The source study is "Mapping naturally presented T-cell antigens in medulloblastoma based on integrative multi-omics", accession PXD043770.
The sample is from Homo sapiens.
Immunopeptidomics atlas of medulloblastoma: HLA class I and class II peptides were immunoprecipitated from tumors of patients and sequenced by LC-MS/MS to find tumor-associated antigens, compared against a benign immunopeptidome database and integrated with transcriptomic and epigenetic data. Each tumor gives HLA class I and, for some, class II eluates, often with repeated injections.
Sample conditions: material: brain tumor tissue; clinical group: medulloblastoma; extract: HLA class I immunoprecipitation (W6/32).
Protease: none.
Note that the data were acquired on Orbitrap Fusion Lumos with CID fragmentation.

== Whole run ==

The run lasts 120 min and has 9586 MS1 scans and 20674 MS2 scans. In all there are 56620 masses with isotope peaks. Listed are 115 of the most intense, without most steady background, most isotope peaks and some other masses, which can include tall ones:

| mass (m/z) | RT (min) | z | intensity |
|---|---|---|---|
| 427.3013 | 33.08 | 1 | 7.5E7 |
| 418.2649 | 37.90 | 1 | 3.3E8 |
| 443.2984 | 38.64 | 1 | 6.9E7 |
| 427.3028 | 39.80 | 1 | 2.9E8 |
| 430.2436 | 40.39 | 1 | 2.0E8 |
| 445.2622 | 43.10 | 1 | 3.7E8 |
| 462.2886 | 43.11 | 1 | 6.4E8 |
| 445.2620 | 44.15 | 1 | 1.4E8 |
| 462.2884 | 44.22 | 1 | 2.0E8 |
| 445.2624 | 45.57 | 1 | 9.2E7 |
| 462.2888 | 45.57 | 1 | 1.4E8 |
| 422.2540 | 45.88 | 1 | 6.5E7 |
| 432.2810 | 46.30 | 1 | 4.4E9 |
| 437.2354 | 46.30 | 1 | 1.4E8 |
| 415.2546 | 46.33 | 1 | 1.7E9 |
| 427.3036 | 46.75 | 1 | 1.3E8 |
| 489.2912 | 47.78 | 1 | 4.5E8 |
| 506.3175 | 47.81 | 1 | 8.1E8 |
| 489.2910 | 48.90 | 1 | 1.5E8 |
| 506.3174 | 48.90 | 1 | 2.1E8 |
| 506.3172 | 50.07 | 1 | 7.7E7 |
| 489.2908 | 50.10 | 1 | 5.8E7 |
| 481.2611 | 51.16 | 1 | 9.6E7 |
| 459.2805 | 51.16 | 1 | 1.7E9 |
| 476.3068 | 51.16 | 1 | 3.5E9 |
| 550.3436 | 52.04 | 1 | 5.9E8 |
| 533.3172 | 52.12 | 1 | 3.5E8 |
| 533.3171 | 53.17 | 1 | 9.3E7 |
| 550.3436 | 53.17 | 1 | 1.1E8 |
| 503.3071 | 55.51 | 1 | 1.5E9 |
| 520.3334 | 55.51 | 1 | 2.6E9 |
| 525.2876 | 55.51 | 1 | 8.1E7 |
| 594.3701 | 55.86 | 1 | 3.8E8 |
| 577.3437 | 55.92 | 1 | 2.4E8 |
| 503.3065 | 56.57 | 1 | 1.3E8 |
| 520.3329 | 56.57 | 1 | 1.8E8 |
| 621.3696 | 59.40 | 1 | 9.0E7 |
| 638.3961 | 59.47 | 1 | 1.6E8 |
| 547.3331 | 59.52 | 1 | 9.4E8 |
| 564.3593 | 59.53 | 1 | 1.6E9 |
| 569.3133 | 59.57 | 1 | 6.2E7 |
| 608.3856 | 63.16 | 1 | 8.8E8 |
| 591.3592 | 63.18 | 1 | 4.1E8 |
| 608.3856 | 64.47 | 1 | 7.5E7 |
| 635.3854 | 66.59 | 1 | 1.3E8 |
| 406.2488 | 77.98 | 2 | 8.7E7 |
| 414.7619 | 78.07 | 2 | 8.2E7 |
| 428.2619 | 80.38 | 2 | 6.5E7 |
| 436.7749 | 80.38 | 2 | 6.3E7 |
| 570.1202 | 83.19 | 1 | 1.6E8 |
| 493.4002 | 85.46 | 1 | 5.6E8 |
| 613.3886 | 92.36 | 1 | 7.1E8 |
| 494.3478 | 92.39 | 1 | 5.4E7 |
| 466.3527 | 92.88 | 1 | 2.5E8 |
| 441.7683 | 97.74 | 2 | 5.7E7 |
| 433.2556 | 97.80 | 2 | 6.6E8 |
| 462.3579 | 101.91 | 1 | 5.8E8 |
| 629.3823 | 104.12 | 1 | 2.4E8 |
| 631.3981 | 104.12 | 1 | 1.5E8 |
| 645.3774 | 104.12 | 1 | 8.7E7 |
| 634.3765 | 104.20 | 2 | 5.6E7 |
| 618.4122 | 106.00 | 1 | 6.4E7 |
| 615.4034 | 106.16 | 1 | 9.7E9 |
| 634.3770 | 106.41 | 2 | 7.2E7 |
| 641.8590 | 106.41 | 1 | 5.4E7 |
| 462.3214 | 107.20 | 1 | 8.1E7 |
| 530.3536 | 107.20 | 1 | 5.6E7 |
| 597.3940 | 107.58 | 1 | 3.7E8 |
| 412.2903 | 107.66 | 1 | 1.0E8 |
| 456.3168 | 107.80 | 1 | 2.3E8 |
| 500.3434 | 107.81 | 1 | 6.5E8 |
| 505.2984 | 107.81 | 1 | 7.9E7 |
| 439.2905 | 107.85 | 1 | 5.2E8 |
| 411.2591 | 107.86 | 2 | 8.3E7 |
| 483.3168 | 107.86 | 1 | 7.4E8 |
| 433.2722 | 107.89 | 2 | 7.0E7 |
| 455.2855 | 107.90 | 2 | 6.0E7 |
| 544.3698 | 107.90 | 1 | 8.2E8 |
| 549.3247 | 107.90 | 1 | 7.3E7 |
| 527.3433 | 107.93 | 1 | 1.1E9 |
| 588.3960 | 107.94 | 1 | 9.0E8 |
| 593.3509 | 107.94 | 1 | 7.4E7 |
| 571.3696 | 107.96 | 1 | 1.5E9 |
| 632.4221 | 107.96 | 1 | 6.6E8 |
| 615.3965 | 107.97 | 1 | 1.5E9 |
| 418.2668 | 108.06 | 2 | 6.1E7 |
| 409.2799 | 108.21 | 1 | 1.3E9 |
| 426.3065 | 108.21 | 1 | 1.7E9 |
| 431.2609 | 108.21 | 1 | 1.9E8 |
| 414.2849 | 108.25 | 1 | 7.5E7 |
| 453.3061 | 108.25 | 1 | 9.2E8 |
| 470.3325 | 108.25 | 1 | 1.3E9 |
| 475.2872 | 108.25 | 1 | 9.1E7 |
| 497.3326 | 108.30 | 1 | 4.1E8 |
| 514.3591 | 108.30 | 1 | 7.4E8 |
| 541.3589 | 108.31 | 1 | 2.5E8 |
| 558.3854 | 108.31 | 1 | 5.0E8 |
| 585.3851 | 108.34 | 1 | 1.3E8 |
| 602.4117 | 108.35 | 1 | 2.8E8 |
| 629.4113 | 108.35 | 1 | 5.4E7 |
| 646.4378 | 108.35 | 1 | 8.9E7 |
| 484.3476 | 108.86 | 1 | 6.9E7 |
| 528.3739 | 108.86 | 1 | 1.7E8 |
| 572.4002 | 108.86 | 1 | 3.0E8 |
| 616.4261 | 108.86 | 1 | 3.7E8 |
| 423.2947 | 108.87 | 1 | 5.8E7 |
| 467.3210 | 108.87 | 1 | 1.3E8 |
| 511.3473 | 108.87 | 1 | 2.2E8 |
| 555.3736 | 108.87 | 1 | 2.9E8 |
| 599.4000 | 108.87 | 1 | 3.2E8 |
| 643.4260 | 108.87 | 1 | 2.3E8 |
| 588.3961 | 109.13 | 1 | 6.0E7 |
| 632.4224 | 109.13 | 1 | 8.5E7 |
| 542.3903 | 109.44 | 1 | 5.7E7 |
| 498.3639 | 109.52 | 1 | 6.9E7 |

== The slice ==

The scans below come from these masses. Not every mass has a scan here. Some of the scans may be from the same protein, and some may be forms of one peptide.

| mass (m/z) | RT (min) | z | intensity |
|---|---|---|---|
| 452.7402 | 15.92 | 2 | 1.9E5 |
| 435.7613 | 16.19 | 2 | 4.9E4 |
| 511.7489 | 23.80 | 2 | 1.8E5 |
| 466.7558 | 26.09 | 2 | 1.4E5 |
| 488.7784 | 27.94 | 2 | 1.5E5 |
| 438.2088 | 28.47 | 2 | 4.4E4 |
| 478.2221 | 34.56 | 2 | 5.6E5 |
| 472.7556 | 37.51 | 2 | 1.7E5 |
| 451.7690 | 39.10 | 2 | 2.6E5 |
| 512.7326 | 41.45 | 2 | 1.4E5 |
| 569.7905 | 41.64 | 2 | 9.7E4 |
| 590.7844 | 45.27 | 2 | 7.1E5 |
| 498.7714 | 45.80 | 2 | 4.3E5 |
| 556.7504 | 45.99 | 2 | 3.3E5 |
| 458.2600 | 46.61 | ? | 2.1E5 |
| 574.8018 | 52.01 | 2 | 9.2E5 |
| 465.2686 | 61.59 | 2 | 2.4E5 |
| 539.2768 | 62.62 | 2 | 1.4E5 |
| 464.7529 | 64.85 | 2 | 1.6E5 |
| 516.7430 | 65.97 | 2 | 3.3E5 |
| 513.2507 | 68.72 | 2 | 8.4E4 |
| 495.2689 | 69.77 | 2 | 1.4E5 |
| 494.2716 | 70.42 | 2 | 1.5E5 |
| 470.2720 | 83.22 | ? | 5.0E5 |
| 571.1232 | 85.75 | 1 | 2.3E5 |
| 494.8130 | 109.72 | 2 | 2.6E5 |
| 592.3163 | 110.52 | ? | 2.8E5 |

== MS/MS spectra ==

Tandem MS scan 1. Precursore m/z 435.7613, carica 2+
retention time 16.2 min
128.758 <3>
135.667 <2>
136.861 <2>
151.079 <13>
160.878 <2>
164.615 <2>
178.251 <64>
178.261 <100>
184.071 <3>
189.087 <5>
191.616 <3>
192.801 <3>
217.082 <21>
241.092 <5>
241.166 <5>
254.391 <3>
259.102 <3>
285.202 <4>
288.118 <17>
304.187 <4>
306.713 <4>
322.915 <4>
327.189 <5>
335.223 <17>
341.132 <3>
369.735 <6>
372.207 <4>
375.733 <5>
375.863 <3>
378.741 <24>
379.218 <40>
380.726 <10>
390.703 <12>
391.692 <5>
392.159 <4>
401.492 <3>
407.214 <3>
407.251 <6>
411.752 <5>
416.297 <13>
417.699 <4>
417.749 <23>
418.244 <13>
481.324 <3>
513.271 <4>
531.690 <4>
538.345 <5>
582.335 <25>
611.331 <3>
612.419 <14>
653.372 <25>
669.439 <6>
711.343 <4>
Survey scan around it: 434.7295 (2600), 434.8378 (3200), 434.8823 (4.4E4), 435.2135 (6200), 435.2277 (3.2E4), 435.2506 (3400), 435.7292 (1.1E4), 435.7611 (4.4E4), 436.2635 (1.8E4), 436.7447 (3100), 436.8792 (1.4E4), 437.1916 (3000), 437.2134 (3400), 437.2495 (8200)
Likeliest peptide: GGSGPVRKL, high
Peak labels:
378.74 y7++
335.22 y6++
612.42 y5
416.30 y3
407.25 y8++
669.44 y6
369.74 y7-H2O++
241.09 b4-H2O
306.71 y5++
184.07 b3-H2O
611.33 b7
259.10 b4

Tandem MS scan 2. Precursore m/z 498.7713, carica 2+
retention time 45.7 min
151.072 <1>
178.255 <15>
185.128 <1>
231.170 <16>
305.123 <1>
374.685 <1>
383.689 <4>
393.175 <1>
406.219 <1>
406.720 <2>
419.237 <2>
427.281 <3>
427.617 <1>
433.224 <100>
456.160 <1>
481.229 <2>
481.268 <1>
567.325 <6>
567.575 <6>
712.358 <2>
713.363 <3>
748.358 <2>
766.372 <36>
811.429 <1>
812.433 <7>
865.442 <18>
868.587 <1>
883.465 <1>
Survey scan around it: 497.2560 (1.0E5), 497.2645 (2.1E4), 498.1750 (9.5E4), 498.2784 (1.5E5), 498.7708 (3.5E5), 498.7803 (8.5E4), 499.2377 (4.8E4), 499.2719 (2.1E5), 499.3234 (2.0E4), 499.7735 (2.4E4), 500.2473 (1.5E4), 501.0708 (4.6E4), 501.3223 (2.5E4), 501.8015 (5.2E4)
Likeliest peptide: HAIEESVVL, medium or KGTQTYSVL, very low
Another sequence also explains some of the peaks.
Peak labels under the best match:
433.22 b8++
766.37 b7
865.44 b8
231.17 y2
383.69 b7++
748.36 b7-H2O
374.69 b7-H2O++
185.13 internal AI

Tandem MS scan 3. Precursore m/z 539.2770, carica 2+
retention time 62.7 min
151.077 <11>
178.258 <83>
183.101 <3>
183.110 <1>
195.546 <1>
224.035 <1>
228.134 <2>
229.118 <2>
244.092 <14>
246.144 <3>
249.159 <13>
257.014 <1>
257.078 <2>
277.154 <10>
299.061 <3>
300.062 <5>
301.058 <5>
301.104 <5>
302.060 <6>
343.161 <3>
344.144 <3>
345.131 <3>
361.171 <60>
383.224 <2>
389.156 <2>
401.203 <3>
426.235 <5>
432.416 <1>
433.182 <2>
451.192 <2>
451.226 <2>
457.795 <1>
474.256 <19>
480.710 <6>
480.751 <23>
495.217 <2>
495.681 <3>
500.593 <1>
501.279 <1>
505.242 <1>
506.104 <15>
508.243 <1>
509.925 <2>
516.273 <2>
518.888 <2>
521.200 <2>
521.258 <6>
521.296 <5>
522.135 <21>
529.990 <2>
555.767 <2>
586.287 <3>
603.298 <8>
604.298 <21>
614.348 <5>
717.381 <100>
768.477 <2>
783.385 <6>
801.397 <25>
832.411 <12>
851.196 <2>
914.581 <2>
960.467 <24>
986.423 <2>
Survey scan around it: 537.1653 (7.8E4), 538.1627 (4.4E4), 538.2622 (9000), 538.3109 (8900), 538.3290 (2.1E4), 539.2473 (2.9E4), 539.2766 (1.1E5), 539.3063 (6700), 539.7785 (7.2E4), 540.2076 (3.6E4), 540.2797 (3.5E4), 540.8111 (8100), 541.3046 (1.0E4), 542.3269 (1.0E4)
Likeliest peptide: YIPTELDQV, high
Peak labels:
717.38 b6
361.17 y3
801.40 y7
960.47 b8
604.30 b5
474.26 y4
244.09 internal DQ
249.16 a2
832.41 b7
277.15 b2
603.30 y5
783.39 y7-H2O
343.16 y3-H2O
586.29 b5-H2O
246.14 y2
344.14 y3-NH3
228.13 y2-H2O
229.12 y2-NH3

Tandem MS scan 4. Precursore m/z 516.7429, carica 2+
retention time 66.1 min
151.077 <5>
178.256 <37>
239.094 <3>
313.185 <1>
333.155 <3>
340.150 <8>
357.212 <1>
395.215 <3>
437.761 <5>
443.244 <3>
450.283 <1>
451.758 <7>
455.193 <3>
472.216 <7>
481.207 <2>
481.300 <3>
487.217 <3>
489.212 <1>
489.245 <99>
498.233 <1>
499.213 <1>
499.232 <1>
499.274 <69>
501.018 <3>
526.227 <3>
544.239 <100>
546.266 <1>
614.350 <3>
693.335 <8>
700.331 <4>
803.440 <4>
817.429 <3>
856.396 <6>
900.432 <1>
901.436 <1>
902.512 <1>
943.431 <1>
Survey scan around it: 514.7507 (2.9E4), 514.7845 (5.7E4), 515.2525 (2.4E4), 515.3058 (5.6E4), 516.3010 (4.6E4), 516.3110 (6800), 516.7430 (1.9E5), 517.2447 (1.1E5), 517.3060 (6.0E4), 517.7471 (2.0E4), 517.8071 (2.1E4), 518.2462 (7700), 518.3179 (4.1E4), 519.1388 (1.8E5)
Likeliest peptide: GQFGVGFYSA, high
Peak labels:
544.24 y5
489.25 b5
693.34 b7
340.15 y3
472.22 b5-NH3
856.40 b8
700.33 y7
333.16 b3
487.22 y4
455.19 internal GFYS
526.23 y5-H2O
546.27 b6
943.43 b9

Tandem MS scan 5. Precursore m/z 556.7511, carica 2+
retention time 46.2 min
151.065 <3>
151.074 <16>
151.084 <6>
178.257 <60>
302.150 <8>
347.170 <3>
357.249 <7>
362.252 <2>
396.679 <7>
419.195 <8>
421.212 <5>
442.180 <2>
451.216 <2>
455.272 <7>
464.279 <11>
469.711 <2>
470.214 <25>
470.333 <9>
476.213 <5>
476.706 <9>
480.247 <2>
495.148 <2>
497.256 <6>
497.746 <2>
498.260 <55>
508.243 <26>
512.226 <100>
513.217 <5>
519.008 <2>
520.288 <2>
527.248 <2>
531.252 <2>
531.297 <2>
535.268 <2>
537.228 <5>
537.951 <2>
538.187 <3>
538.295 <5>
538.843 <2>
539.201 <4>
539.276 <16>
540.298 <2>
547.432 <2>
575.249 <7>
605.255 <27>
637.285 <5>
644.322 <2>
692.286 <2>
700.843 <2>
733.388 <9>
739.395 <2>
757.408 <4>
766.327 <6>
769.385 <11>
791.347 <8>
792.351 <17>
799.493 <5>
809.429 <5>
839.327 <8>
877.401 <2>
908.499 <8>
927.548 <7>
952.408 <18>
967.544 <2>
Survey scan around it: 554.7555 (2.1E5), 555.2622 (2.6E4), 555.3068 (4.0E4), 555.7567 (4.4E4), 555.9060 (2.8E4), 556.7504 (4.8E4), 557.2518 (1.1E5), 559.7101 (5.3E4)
Likeliest peptide: AQFEESM[Oxidation]IAA, high
Peak labels:
605.26 b5
508.24 y5
952.41 b8
839.33 b7
766.33 y7
637.29 y6
421.21 y4
476.21 b4
347.17 b3
692.29 b6

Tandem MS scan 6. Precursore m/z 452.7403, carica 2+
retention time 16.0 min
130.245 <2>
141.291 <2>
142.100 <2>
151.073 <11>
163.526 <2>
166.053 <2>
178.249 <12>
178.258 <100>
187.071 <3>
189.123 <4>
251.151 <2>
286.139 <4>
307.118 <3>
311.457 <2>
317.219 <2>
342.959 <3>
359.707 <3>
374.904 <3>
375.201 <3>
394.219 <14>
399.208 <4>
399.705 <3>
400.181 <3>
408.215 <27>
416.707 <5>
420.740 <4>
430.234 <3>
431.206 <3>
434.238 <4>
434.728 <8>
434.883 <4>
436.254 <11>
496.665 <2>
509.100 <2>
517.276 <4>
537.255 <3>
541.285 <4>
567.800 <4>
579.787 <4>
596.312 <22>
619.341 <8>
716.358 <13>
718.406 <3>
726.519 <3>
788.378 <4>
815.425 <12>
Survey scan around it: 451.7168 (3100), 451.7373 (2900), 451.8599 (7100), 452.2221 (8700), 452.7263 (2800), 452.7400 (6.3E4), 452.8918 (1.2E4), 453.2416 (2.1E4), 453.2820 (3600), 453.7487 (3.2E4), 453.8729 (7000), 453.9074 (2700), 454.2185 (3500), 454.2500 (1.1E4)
Likeliest peptide: GEVNSTKVA, high
Peak labels:
408.22 b8++
716.36 b7
815.43 b8
619.34 y6
189.12 y2
399.21 b8-H2O++
286.14 b3
718.41 y7
399.71 b8-NH3++
359.71 y7++
187.07 b2
400.18 b4
317.22 y3

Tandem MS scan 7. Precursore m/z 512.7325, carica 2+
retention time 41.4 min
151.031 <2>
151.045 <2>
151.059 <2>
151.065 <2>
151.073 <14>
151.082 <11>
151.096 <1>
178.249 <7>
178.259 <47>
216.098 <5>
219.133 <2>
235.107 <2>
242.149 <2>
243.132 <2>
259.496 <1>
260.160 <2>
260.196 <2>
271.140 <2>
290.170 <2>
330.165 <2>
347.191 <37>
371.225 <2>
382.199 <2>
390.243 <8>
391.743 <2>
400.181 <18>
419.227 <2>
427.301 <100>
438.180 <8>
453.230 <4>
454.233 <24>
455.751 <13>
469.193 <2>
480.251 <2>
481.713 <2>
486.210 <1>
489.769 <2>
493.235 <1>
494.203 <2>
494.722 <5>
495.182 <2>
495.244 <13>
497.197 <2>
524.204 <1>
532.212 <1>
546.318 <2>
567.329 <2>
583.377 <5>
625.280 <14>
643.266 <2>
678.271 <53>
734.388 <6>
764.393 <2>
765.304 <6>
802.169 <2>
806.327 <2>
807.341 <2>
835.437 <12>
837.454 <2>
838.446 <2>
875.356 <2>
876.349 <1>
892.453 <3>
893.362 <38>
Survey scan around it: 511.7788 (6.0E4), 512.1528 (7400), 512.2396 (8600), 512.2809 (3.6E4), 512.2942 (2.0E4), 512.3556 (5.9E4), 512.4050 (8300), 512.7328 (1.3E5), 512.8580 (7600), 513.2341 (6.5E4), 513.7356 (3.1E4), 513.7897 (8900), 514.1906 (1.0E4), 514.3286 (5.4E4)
Likeliest peptide: AQAEDYSQL, high
Peak labels:
678.27 b6
893.36 b8
347.19 y3
400.18 b4
625.28 y5
765.30 b7
260.16 y2
875.36 b8-H2O
330.17 y3-NH3
271.14 b3
242.15 y2-H2O
243.13 y2-NH3
497.20 b5-H2O

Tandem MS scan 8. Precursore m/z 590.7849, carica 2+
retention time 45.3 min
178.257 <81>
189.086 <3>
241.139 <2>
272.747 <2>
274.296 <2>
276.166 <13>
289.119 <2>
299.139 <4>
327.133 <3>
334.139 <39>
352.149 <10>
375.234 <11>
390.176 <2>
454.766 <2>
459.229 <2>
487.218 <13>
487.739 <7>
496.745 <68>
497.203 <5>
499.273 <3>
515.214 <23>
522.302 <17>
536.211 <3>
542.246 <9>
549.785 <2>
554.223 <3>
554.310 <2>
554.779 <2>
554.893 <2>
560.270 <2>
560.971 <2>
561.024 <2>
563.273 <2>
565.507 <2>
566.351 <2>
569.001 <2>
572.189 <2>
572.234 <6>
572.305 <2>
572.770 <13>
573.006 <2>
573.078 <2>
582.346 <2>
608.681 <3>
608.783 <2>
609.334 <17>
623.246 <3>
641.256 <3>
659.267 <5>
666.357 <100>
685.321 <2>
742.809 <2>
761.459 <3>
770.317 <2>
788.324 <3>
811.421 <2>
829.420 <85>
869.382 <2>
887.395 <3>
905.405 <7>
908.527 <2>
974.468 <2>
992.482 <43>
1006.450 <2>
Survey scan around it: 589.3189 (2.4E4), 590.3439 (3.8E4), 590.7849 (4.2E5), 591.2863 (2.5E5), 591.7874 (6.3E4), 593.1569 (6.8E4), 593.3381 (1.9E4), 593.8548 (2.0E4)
Likeliest peptide: STYYGSFVTR, high
Peak labels:
666.36 y6
829.42 y7
496.75 y8++
992.48 y8
334.14 b3-H2O
515.21 b4
609.33 y5
522.30 y4
487.22 a4
276.17 y2
375.23 y3
352.15 b3
905.41 b8
487.74 y8-H2O++
572.23 b5
497.20 b4-H2O
659.27 b6
299.14 internal YY-CO
554.22 b5-H2O
641.26 b6-H2O
327.13 internal YY
887.40 b8-H2O
788.32 b7-H2O
189.09 b2
1006.45 b9
974.47 y8-H2O

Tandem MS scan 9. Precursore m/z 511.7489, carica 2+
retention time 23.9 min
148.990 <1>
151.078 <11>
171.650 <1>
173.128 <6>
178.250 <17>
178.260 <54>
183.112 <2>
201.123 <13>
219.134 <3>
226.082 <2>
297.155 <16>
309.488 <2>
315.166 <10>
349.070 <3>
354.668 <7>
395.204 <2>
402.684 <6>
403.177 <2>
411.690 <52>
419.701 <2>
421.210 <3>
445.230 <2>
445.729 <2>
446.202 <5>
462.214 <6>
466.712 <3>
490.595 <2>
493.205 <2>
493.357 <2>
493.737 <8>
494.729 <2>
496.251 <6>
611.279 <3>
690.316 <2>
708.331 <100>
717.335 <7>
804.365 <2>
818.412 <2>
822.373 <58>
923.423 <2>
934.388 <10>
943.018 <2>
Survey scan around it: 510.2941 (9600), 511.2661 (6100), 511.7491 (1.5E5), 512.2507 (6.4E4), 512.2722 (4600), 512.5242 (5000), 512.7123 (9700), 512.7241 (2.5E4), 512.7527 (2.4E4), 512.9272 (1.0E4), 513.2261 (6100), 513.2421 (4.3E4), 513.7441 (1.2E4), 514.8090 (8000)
Likeliest peptide: VTNPDTGRY, high
Peak labels:
708.33 y6
822.37 y7
411.69 y7++
297.16 b3-H2O
201.12 b2
315.17 b3
354.67 y6++
496.25 y4
402.68 y7-H2O++
173.13 a2
462.21 y8++
421.21 b8++
611.28 y5
804.37 y7-H2O
395.20 y3
923.42 y8
183.11 b2-H2O
403.18 y7-NH3++
690.32 y6-H2O

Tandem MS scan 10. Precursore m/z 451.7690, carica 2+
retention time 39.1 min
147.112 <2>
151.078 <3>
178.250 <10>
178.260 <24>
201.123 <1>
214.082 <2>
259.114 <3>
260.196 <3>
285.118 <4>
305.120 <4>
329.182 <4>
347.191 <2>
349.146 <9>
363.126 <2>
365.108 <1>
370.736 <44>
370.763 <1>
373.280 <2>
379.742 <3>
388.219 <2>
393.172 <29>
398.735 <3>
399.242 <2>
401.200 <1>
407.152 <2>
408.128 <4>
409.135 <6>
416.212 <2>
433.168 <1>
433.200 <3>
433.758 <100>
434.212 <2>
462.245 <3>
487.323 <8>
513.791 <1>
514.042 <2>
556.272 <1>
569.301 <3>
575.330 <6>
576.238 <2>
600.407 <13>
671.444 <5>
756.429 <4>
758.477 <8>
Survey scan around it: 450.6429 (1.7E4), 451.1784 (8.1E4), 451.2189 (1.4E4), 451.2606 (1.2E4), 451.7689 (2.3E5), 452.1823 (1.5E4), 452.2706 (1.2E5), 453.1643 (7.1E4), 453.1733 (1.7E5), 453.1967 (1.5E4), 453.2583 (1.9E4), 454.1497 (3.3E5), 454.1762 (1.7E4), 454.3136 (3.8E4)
Likeliest peptide: GSSAINILK, high
Peak labels:
370.74 y7-H2O++
600.41 y5
758.48 y7
487.32 y4
671.44 y6
285.12 b4-H2O
756.43 b8
379.74 y7++
260.20 y2
416.21 b5
373.28 y3
388.22 a5
147.11 y1
214.08 b3-H2O

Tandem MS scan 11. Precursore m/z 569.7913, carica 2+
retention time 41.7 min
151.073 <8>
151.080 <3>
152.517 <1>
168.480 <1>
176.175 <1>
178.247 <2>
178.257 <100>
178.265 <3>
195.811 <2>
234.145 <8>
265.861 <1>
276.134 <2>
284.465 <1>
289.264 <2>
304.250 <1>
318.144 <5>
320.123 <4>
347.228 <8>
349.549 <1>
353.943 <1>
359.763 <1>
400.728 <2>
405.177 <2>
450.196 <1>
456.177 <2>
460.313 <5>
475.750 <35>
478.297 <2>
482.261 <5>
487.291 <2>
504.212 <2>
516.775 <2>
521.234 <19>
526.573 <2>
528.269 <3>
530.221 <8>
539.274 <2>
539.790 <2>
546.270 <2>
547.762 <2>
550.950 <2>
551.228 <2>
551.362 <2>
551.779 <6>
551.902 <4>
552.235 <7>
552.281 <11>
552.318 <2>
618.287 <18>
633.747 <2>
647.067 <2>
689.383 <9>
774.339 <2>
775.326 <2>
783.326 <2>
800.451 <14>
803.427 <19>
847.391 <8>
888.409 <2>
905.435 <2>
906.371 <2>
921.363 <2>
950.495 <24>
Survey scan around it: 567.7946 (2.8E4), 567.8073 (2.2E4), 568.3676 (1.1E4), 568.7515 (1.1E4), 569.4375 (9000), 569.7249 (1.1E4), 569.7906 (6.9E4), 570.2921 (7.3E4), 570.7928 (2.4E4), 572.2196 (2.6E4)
Likeliest peptide: STFNNDILSK, high
Peak labels:
475.75 y8++
950.50 y8
803.43 y7
689.38 y6
234.15 y2
347.23 y3
318.14 b3-H2O
460.31 y4
775.33 b7-NH3
888.41 b8-NH3
774.34 b7-H2O
905.44 b8
450.20 b4

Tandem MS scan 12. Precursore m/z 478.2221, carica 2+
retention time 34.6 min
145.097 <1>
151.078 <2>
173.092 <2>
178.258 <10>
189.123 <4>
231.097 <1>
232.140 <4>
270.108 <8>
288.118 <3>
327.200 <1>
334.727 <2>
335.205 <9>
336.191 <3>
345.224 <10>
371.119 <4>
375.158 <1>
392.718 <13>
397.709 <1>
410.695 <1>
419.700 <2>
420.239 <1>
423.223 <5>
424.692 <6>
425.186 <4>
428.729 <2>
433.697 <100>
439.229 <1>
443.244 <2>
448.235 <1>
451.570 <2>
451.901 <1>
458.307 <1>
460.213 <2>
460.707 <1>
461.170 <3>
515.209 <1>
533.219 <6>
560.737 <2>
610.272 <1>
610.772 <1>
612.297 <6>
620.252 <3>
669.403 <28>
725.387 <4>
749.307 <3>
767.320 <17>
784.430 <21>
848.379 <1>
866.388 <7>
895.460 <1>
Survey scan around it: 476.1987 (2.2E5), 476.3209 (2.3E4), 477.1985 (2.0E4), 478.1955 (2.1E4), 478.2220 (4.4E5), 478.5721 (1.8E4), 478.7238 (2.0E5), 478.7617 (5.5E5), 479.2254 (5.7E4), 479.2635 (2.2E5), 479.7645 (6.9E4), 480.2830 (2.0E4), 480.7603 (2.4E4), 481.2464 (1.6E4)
Likeliest peptide: TESSQSFVA, high
Peak labels:
767.32 b7
866.39 b8
533.22 b5
423.22 y4
189.12 y2
620.25 b6
336.19 y3
749.31 b7-H2O
231.10 b2
848.38 b8-H2O
515.21 b5-H2O
Further peaks fit a co-eluting peptide: ATDPNILGR, 2+, precursor 478.76. Ions: b2 173.09, y2 232.14, b3 288.12, y3 345.22, y4 458.31, b6 612.30, y6 669.40, b7 725.39, y7 784.43

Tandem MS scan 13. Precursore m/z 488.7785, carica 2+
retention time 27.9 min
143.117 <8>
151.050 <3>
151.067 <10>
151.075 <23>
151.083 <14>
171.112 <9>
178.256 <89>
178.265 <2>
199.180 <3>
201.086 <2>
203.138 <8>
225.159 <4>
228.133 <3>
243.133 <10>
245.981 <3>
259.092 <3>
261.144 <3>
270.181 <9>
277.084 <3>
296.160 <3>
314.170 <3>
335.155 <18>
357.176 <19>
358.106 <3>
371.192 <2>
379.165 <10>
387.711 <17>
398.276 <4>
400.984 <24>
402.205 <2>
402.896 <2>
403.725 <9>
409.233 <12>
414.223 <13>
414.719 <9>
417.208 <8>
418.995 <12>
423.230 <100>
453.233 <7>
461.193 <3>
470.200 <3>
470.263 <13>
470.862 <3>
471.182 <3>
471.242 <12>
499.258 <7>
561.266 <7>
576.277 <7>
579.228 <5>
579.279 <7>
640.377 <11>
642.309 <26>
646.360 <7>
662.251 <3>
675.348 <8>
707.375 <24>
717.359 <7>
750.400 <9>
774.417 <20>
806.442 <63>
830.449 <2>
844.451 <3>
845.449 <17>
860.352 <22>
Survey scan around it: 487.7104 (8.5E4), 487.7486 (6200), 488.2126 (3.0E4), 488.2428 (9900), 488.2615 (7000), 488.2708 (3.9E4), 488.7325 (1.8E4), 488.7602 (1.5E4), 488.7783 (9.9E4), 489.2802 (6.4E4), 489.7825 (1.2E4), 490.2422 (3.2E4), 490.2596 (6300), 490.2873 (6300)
Likeliest peptide: AVVKTM[Oxidation]QAL, high
Peak labels:
423.23 b8++
806.44 y7
707.38 y6
774.42 b7
387.71 b7++
845.45 b8
414.22 b8-H2O++
403.73 y7++
270.18 b3
414.72 b8-NH3++
171.11 b2
143.12 a2
203.14 y2
646.36 b6
579.28 y5
561.27 y5-H2O
398.28 b4
314.17 y3-NH3

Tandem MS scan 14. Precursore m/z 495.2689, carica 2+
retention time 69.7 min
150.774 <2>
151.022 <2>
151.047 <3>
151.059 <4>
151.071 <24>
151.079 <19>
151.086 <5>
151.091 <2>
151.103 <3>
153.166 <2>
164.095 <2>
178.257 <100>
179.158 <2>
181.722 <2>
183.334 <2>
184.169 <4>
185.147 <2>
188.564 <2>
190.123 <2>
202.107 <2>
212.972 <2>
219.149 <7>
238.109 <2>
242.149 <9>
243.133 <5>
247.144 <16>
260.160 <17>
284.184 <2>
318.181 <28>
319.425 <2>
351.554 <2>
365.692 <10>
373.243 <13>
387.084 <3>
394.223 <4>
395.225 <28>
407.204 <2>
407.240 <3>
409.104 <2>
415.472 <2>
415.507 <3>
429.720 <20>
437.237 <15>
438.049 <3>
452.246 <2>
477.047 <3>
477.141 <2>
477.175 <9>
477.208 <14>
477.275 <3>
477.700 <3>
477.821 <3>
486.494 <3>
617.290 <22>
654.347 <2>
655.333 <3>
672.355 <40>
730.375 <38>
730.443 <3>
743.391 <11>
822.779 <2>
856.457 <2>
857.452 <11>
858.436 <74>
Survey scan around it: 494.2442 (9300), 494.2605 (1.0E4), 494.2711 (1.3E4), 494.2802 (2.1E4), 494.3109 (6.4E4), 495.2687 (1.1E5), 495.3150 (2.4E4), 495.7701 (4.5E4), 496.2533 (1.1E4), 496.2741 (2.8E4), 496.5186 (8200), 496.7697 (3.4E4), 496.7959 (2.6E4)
Likeliest peptide: FVAPSDIQL, high
Peak labels:
858.44 b8
672.36 y6
730.38 b7
318.18 b3
617.29 b6
260.16 y2
247.14 b2
373.24 y3
743.39 y7
242.15 y2-H2O
219.15 a2
243.13 y2-NH3
655.33 y6-NH3
654.35 y6-H2O

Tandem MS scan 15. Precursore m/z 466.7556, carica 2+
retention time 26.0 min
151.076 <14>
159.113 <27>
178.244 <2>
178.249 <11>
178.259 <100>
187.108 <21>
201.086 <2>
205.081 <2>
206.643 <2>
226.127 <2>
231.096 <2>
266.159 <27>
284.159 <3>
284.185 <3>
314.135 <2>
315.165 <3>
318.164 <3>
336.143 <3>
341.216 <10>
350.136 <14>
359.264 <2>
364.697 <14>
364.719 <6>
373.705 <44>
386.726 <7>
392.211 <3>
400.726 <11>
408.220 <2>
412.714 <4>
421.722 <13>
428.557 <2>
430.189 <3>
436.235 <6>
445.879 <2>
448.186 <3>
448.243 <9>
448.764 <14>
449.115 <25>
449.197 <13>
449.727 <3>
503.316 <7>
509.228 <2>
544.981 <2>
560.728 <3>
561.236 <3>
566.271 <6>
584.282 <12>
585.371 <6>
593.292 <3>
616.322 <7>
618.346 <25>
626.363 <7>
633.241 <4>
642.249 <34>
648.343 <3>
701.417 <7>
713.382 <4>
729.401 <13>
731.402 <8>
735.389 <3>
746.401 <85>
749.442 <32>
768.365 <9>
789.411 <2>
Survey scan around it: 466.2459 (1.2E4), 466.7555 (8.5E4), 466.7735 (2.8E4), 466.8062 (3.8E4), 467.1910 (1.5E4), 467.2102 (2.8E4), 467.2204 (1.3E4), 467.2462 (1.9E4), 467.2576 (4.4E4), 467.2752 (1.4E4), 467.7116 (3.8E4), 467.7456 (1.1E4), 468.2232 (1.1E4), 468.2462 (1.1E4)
Likeliest peptide: SVQDGSVLK, high
Peak labels:
746.40 y7
373.71 y7++
159.11 a2
618.35 y6
187.11 b2
364.70 y7-H2O++
503.32 y5
315.17 b3
430.19 b4
359.26 y3

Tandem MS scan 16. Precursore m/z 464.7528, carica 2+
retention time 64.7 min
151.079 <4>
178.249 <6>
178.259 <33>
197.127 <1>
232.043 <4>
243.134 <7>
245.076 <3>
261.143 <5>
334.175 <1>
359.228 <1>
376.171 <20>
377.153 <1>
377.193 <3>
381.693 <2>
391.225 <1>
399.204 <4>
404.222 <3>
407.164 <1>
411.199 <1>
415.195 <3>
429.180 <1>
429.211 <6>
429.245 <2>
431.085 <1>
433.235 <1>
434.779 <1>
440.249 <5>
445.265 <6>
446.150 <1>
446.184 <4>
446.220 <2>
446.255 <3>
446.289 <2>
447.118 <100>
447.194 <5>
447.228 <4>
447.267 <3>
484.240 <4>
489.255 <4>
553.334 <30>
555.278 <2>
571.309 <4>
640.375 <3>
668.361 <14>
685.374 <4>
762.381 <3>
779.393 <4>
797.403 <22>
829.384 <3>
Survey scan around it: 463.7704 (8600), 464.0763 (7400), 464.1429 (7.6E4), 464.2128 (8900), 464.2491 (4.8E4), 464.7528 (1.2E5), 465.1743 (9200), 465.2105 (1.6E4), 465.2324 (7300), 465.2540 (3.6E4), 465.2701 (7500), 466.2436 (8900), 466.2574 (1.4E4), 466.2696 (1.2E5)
Likeliest peptide: GVSPVIDEL, high
Peak labels:
553.33 b6
797.40 b8
376.17 y3
668.36 b7
243.13 y2-H2O
440.25 b5
261.14 y2
779.39 b8-H2O
685.37 y6
489.26 y4

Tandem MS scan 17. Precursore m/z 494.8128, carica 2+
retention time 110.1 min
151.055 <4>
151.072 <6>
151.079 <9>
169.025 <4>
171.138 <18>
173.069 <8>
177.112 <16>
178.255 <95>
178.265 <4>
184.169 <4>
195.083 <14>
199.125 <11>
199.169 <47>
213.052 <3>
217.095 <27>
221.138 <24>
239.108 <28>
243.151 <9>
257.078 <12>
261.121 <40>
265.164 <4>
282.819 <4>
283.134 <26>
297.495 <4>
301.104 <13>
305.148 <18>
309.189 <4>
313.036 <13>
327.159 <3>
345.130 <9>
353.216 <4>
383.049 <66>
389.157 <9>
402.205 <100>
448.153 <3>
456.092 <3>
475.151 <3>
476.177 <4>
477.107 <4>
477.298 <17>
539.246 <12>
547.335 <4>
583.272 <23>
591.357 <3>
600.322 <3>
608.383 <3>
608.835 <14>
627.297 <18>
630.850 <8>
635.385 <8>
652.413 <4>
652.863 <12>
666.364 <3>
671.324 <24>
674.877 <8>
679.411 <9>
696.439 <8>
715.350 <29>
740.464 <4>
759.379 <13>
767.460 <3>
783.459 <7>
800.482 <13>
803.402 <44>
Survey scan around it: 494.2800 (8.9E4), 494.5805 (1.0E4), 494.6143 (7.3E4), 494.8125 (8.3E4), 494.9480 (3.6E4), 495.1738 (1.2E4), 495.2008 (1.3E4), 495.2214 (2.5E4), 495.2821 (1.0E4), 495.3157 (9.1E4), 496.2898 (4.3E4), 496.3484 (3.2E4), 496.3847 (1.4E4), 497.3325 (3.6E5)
Likeliest peptide: unidentified

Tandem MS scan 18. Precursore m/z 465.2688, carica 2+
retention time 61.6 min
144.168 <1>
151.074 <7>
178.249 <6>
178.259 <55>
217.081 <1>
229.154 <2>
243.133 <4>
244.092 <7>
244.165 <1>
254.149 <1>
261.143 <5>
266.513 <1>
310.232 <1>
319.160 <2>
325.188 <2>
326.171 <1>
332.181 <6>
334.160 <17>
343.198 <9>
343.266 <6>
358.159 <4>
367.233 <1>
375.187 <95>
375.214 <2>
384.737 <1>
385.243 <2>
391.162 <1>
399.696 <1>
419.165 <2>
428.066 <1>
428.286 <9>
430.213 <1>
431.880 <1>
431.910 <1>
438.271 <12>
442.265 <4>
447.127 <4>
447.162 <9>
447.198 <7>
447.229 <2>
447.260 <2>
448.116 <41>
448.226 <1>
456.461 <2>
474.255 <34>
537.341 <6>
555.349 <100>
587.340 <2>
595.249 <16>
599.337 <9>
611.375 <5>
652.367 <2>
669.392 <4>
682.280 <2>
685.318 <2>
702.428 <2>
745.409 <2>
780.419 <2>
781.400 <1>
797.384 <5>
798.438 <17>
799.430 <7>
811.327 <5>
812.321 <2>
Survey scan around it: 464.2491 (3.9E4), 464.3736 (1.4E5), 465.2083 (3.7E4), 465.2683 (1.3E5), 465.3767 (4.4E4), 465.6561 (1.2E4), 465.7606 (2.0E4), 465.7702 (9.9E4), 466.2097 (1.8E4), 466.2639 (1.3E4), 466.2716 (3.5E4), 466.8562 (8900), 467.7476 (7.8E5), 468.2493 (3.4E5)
Likeliest peptide: IASAIVNEL, high
Peak labels:
555.35 b6
375.19 y3
474.26 y4
798.44 b8
438.27 b5-H2O
343.20 b4
244.09 internal NE
537.34 b6-H2O
261.14 y2
243.13 y2-H2O
669.39 b7
358.16 y3-NH3
587.34 y5
780.42 b8-H2O
652.37 b7-NH3
745.41 y7
325.19 b4-H2O
254.15 b3-H2O
244.17 a3
781.40 b8-NH3
Further peaks fit a co-eluting peptide: GEFGGFSEV, 2+, precursor 464.71. Ions: y3 334.16, b4 391.16, b6 595.25, b7 682.28, b8 811.33

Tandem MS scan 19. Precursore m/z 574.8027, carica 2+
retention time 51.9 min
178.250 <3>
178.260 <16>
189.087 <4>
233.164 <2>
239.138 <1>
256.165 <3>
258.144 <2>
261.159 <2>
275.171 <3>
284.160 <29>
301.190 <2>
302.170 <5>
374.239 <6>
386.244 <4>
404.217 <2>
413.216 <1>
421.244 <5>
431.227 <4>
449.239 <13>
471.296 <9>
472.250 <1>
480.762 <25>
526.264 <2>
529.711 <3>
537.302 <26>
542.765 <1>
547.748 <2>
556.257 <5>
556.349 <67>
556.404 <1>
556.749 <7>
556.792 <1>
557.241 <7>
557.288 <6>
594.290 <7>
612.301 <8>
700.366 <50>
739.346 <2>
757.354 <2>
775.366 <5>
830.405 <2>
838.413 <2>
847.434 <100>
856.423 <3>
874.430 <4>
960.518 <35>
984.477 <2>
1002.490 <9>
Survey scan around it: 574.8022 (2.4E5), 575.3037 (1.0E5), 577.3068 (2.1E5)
Likeliest peptide: STIFYYVQK, high
Peak labels:
847.43 y6
700.37 y5
960.52 y7
284.16 b3-H2O
537.30 y4
480.76 y7++
449.24 b4
1002.49 b8
612.30 b5
594.29 b5-H2O
374.24 y3
775.37 b6
421.24 a4
302.17 b3
431.23 b4-H2O
874.43 b7
189.09 b2
856.42 b7-H2O
275.17 y2
261.16 internal IF
757.35 b6-H2O
984.48 b8-H2O
258.14 y2-NH3
233.16 internal IF-CO
830.41 y6-NH3
472.25 y7-NH3++

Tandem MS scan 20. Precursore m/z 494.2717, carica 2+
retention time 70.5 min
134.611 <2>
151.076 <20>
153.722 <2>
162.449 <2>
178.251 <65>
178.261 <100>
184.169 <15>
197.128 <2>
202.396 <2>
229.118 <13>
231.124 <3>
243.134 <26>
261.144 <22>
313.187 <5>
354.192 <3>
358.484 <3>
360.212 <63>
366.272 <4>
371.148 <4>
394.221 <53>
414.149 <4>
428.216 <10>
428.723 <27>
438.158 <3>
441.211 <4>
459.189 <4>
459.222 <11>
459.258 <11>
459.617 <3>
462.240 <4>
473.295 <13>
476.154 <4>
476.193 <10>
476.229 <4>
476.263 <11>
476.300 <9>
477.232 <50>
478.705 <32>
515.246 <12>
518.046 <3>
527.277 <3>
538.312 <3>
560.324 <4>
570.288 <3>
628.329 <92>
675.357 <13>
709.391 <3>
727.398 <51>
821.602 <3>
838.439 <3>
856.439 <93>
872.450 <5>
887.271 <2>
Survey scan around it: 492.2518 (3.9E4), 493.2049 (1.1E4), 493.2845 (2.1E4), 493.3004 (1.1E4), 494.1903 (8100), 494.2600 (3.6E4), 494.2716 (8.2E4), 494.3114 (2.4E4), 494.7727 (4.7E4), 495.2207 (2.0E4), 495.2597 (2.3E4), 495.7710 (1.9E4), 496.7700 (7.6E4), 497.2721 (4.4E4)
Likeliest peptide: AQIDSIVEL, high
Peak labels:
856.44 b8
628.33 b6
360.21 y3
727.40 b7
243.13 y2-H2O
261.14 y2
229.12 internal ID
675.36 y6
473.30 y4
515.25 b5
428.22 b4
313.19 b3
560.32 y5
709.39 b7-H2O

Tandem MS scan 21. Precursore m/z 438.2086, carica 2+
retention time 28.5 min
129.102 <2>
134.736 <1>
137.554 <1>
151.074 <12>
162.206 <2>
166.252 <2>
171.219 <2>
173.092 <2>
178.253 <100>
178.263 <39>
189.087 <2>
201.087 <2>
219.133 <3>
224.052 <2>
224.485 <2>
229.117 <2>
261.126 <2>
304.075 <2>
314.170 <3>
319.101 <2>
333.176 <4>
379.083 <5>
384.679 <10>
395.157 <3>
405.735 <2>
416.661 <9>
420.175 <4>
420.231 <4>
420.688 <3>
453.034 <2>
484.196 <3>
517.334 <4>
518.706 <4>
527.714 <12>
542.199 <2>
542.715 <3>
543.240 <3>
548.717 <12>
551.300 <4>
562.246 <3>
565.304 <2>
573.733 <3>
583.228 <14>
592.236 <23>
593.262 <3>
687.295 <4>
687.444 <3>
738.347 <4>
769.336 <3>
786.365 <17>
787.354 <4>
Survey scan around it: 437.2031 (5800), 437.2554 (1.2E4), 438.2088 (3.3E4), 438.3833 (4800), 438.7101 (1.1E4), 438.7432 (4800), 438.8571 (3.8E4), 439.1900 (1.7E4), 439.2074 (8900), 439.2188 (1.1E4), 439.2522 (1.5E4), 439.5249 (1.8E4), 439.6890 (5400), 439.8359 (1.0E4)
Likeliest peptide: AEIDNGSVA, high
Peak labels:
786.37 b8
687.30 b7
787.35 y8-NH3
333.18 y4
314.17 b3
543.24 b5
769.34 b8-NH3
562.25 y6
201.09 b2
173.09 a2

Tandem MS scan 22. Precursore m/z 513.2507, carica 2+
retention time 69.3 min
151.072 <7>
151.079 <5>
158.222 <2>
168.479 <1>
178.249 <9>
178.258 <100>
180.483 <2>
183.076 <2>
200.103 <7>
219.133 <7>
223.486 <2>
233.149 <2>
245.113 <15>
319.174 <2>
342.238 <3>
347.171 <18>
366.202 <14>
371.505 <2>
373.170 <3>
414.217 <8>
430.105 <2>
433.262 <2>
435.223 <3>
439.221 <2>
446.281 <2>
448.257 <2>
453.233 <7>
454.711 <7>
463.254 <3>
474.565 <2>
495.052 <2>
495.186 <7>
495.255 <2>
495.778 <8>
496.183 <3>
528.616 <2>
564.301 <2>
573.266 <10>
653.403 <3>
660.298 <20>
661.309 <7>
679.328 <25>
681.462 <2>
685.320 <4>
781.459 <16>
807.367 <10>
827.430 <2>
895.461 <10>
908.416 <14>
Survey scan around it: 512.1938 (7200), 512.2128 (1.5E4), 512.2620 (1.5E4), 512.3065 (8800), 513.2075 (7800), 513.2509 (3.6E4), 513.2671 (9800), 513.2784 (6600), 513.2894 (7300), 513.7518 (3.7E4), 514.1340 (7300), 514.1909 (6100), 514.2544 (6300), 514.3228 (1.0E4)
Likeliest peptide: AQFPESFTV, high
Peak labels:
679.33 y6
660.30 b6
347.17 b3
908.42 b8
366.20 y3
807.37 b7
573.27 b5
219.13 y2
200.10 b2
453.23 y4
435.22 y4-H2O
319.17 a3
183.08 b2-NH3

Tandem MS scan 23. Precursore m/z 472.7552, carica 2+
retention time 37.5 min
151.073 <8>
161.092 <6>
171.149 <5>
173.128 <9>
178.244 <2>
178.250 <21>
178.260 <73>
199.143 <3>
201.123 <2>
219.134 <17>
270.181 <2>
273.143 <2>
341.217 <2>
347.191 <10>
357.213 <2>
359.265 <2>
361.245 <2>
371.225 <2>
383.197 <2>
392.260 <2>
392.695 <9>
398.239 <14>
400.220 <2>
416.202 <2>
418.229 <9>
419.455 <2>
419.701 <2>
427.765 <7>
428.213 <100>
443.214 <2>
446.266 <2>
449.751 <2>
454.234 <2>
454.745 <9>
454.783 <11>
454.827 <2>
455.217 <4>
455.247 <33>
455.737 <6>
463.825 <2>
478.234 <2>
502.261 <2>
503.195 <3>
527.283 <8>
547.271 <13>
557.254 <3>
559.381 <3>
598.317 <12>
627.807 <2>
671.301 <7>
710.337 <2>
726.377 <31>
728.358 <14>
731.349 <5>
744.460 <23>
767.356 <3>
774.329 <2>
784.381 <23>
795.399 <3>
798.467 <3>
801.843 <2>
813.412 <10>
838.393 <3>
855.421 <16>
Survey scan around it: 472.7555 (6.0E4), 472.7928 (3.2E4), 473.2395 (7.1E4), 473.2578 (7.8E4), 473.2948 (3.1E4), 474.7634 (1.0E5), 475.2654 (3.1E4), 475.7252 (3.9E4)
Likeliest peptide: VVAQEAQSL, high
Peak labels:
428.21 internal VAQE
726.38 b7
219.13 y2
398.24 b4
728.36 y7-H2O
547.27 y5
598.32 b6
347.19 y3
813.41 b8
418.23 y4
527.28 b5
171.15 a2
199.14 b2
795.40 b8-H2O
270.18 b3
201.12 y2-H2O
400.22 y4-H2O
Further peaks fit a co-eluting peptide: LEAENNLAA, 2+, precursor 472.74. Ions: y2 161.09, b4 443.21, y5 502.26, b5 557.25, b6 671.30, b7 784.38, b8 855.42

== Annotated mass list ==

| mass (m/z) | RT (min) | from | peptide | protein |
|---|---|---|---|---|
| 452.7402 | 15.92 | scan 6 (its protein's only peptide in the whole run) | GEVNSTKVA | SCAF11 (rests on one peptide) |
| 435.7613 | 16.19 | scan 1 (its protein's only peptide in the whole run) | GGSGPVRKL | ESRRG (rests on one peptide) |
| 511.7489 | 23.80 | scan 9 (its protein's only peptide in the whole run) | VTNPDTGRY | CNTN1 (rests on one peptide) |
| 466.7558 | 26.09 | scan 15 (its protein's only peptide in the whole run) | SVQDGSVLK | KAT6B (rests on one peptide) |
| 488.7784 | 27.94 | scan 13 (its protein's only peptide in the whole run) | AVVKTM[Oxidation]QAL | VPS28 (rests on one peptide) |
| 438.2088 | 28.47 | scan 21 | AEIDNGSVA | SAFB |
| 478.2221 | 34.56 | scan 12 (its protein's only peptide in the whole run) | TESSQSFVA | PJA2 (rests on one peptide) |
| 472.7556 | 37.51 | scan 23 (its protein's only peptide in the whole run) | VVAQEAQSL | DHRS1 (rests on one peptide) |
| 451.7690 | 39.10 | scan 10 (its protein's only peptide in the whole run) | GSSAINILK | ANKRD11 (rests on one peptide) |
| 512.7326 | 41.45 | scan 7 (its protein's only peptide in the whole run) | AQAEDYSQL | PNPLA2 (rests on one peptide) |
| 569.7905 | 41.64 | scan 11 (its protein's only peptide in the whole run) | STFNNDILSK | NCOA7 (rests on one peptide) |
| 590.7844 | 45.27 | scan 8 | STYYGSFVTR | EIF3H |
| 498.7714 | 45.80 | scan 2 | HAIEESVVL (uncertain) | EIF3H, if the peptide is right |
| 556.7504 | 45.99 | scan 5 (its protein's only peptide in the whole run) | AQFEESM[Oxidation]IAA | XAB2 (rests on one peptide) |
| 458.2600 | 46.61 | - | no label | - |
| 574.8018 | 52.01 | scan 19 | STIFYYVQK | HECTD1 |
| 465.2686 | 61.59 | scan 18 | IASAIVNEL | BIRC6 |
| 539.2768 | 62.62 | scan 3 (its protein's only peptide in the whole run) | YIPTELDQV | EIF3M (rests on one peptide) |
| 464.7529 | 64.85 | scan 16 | GVSPVIDEL | HERC1 |
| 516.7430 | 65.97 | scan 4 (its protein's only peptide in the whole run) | GQFGVGFYSA | HSP90AB1 (or a close relative) (rests on one peptide) |
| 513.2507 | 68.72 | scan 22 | AQFPESFTV | HERC1 |
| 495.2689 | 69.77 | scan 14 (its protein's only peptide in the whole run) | FVAPSDIQL | ZMYM2 (rests on one peptide) |
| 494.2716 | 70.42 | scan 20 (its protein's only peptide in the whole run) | AQIDSIVEL | FBXO21 (rests on one peptide) |
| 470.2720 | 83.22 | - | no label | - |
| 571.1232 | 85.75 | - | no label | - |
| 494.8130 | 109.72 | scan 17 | no label | - |
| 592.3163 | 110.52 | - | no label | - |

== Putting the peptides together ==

- Scans 16 and 22: 2 peptides of Probable E3 ubiquitin-protein ligase HERC1 (HERC1, Q15751). These scans cover residues 1455-1463 and 3944-3952 of its 4861 residues.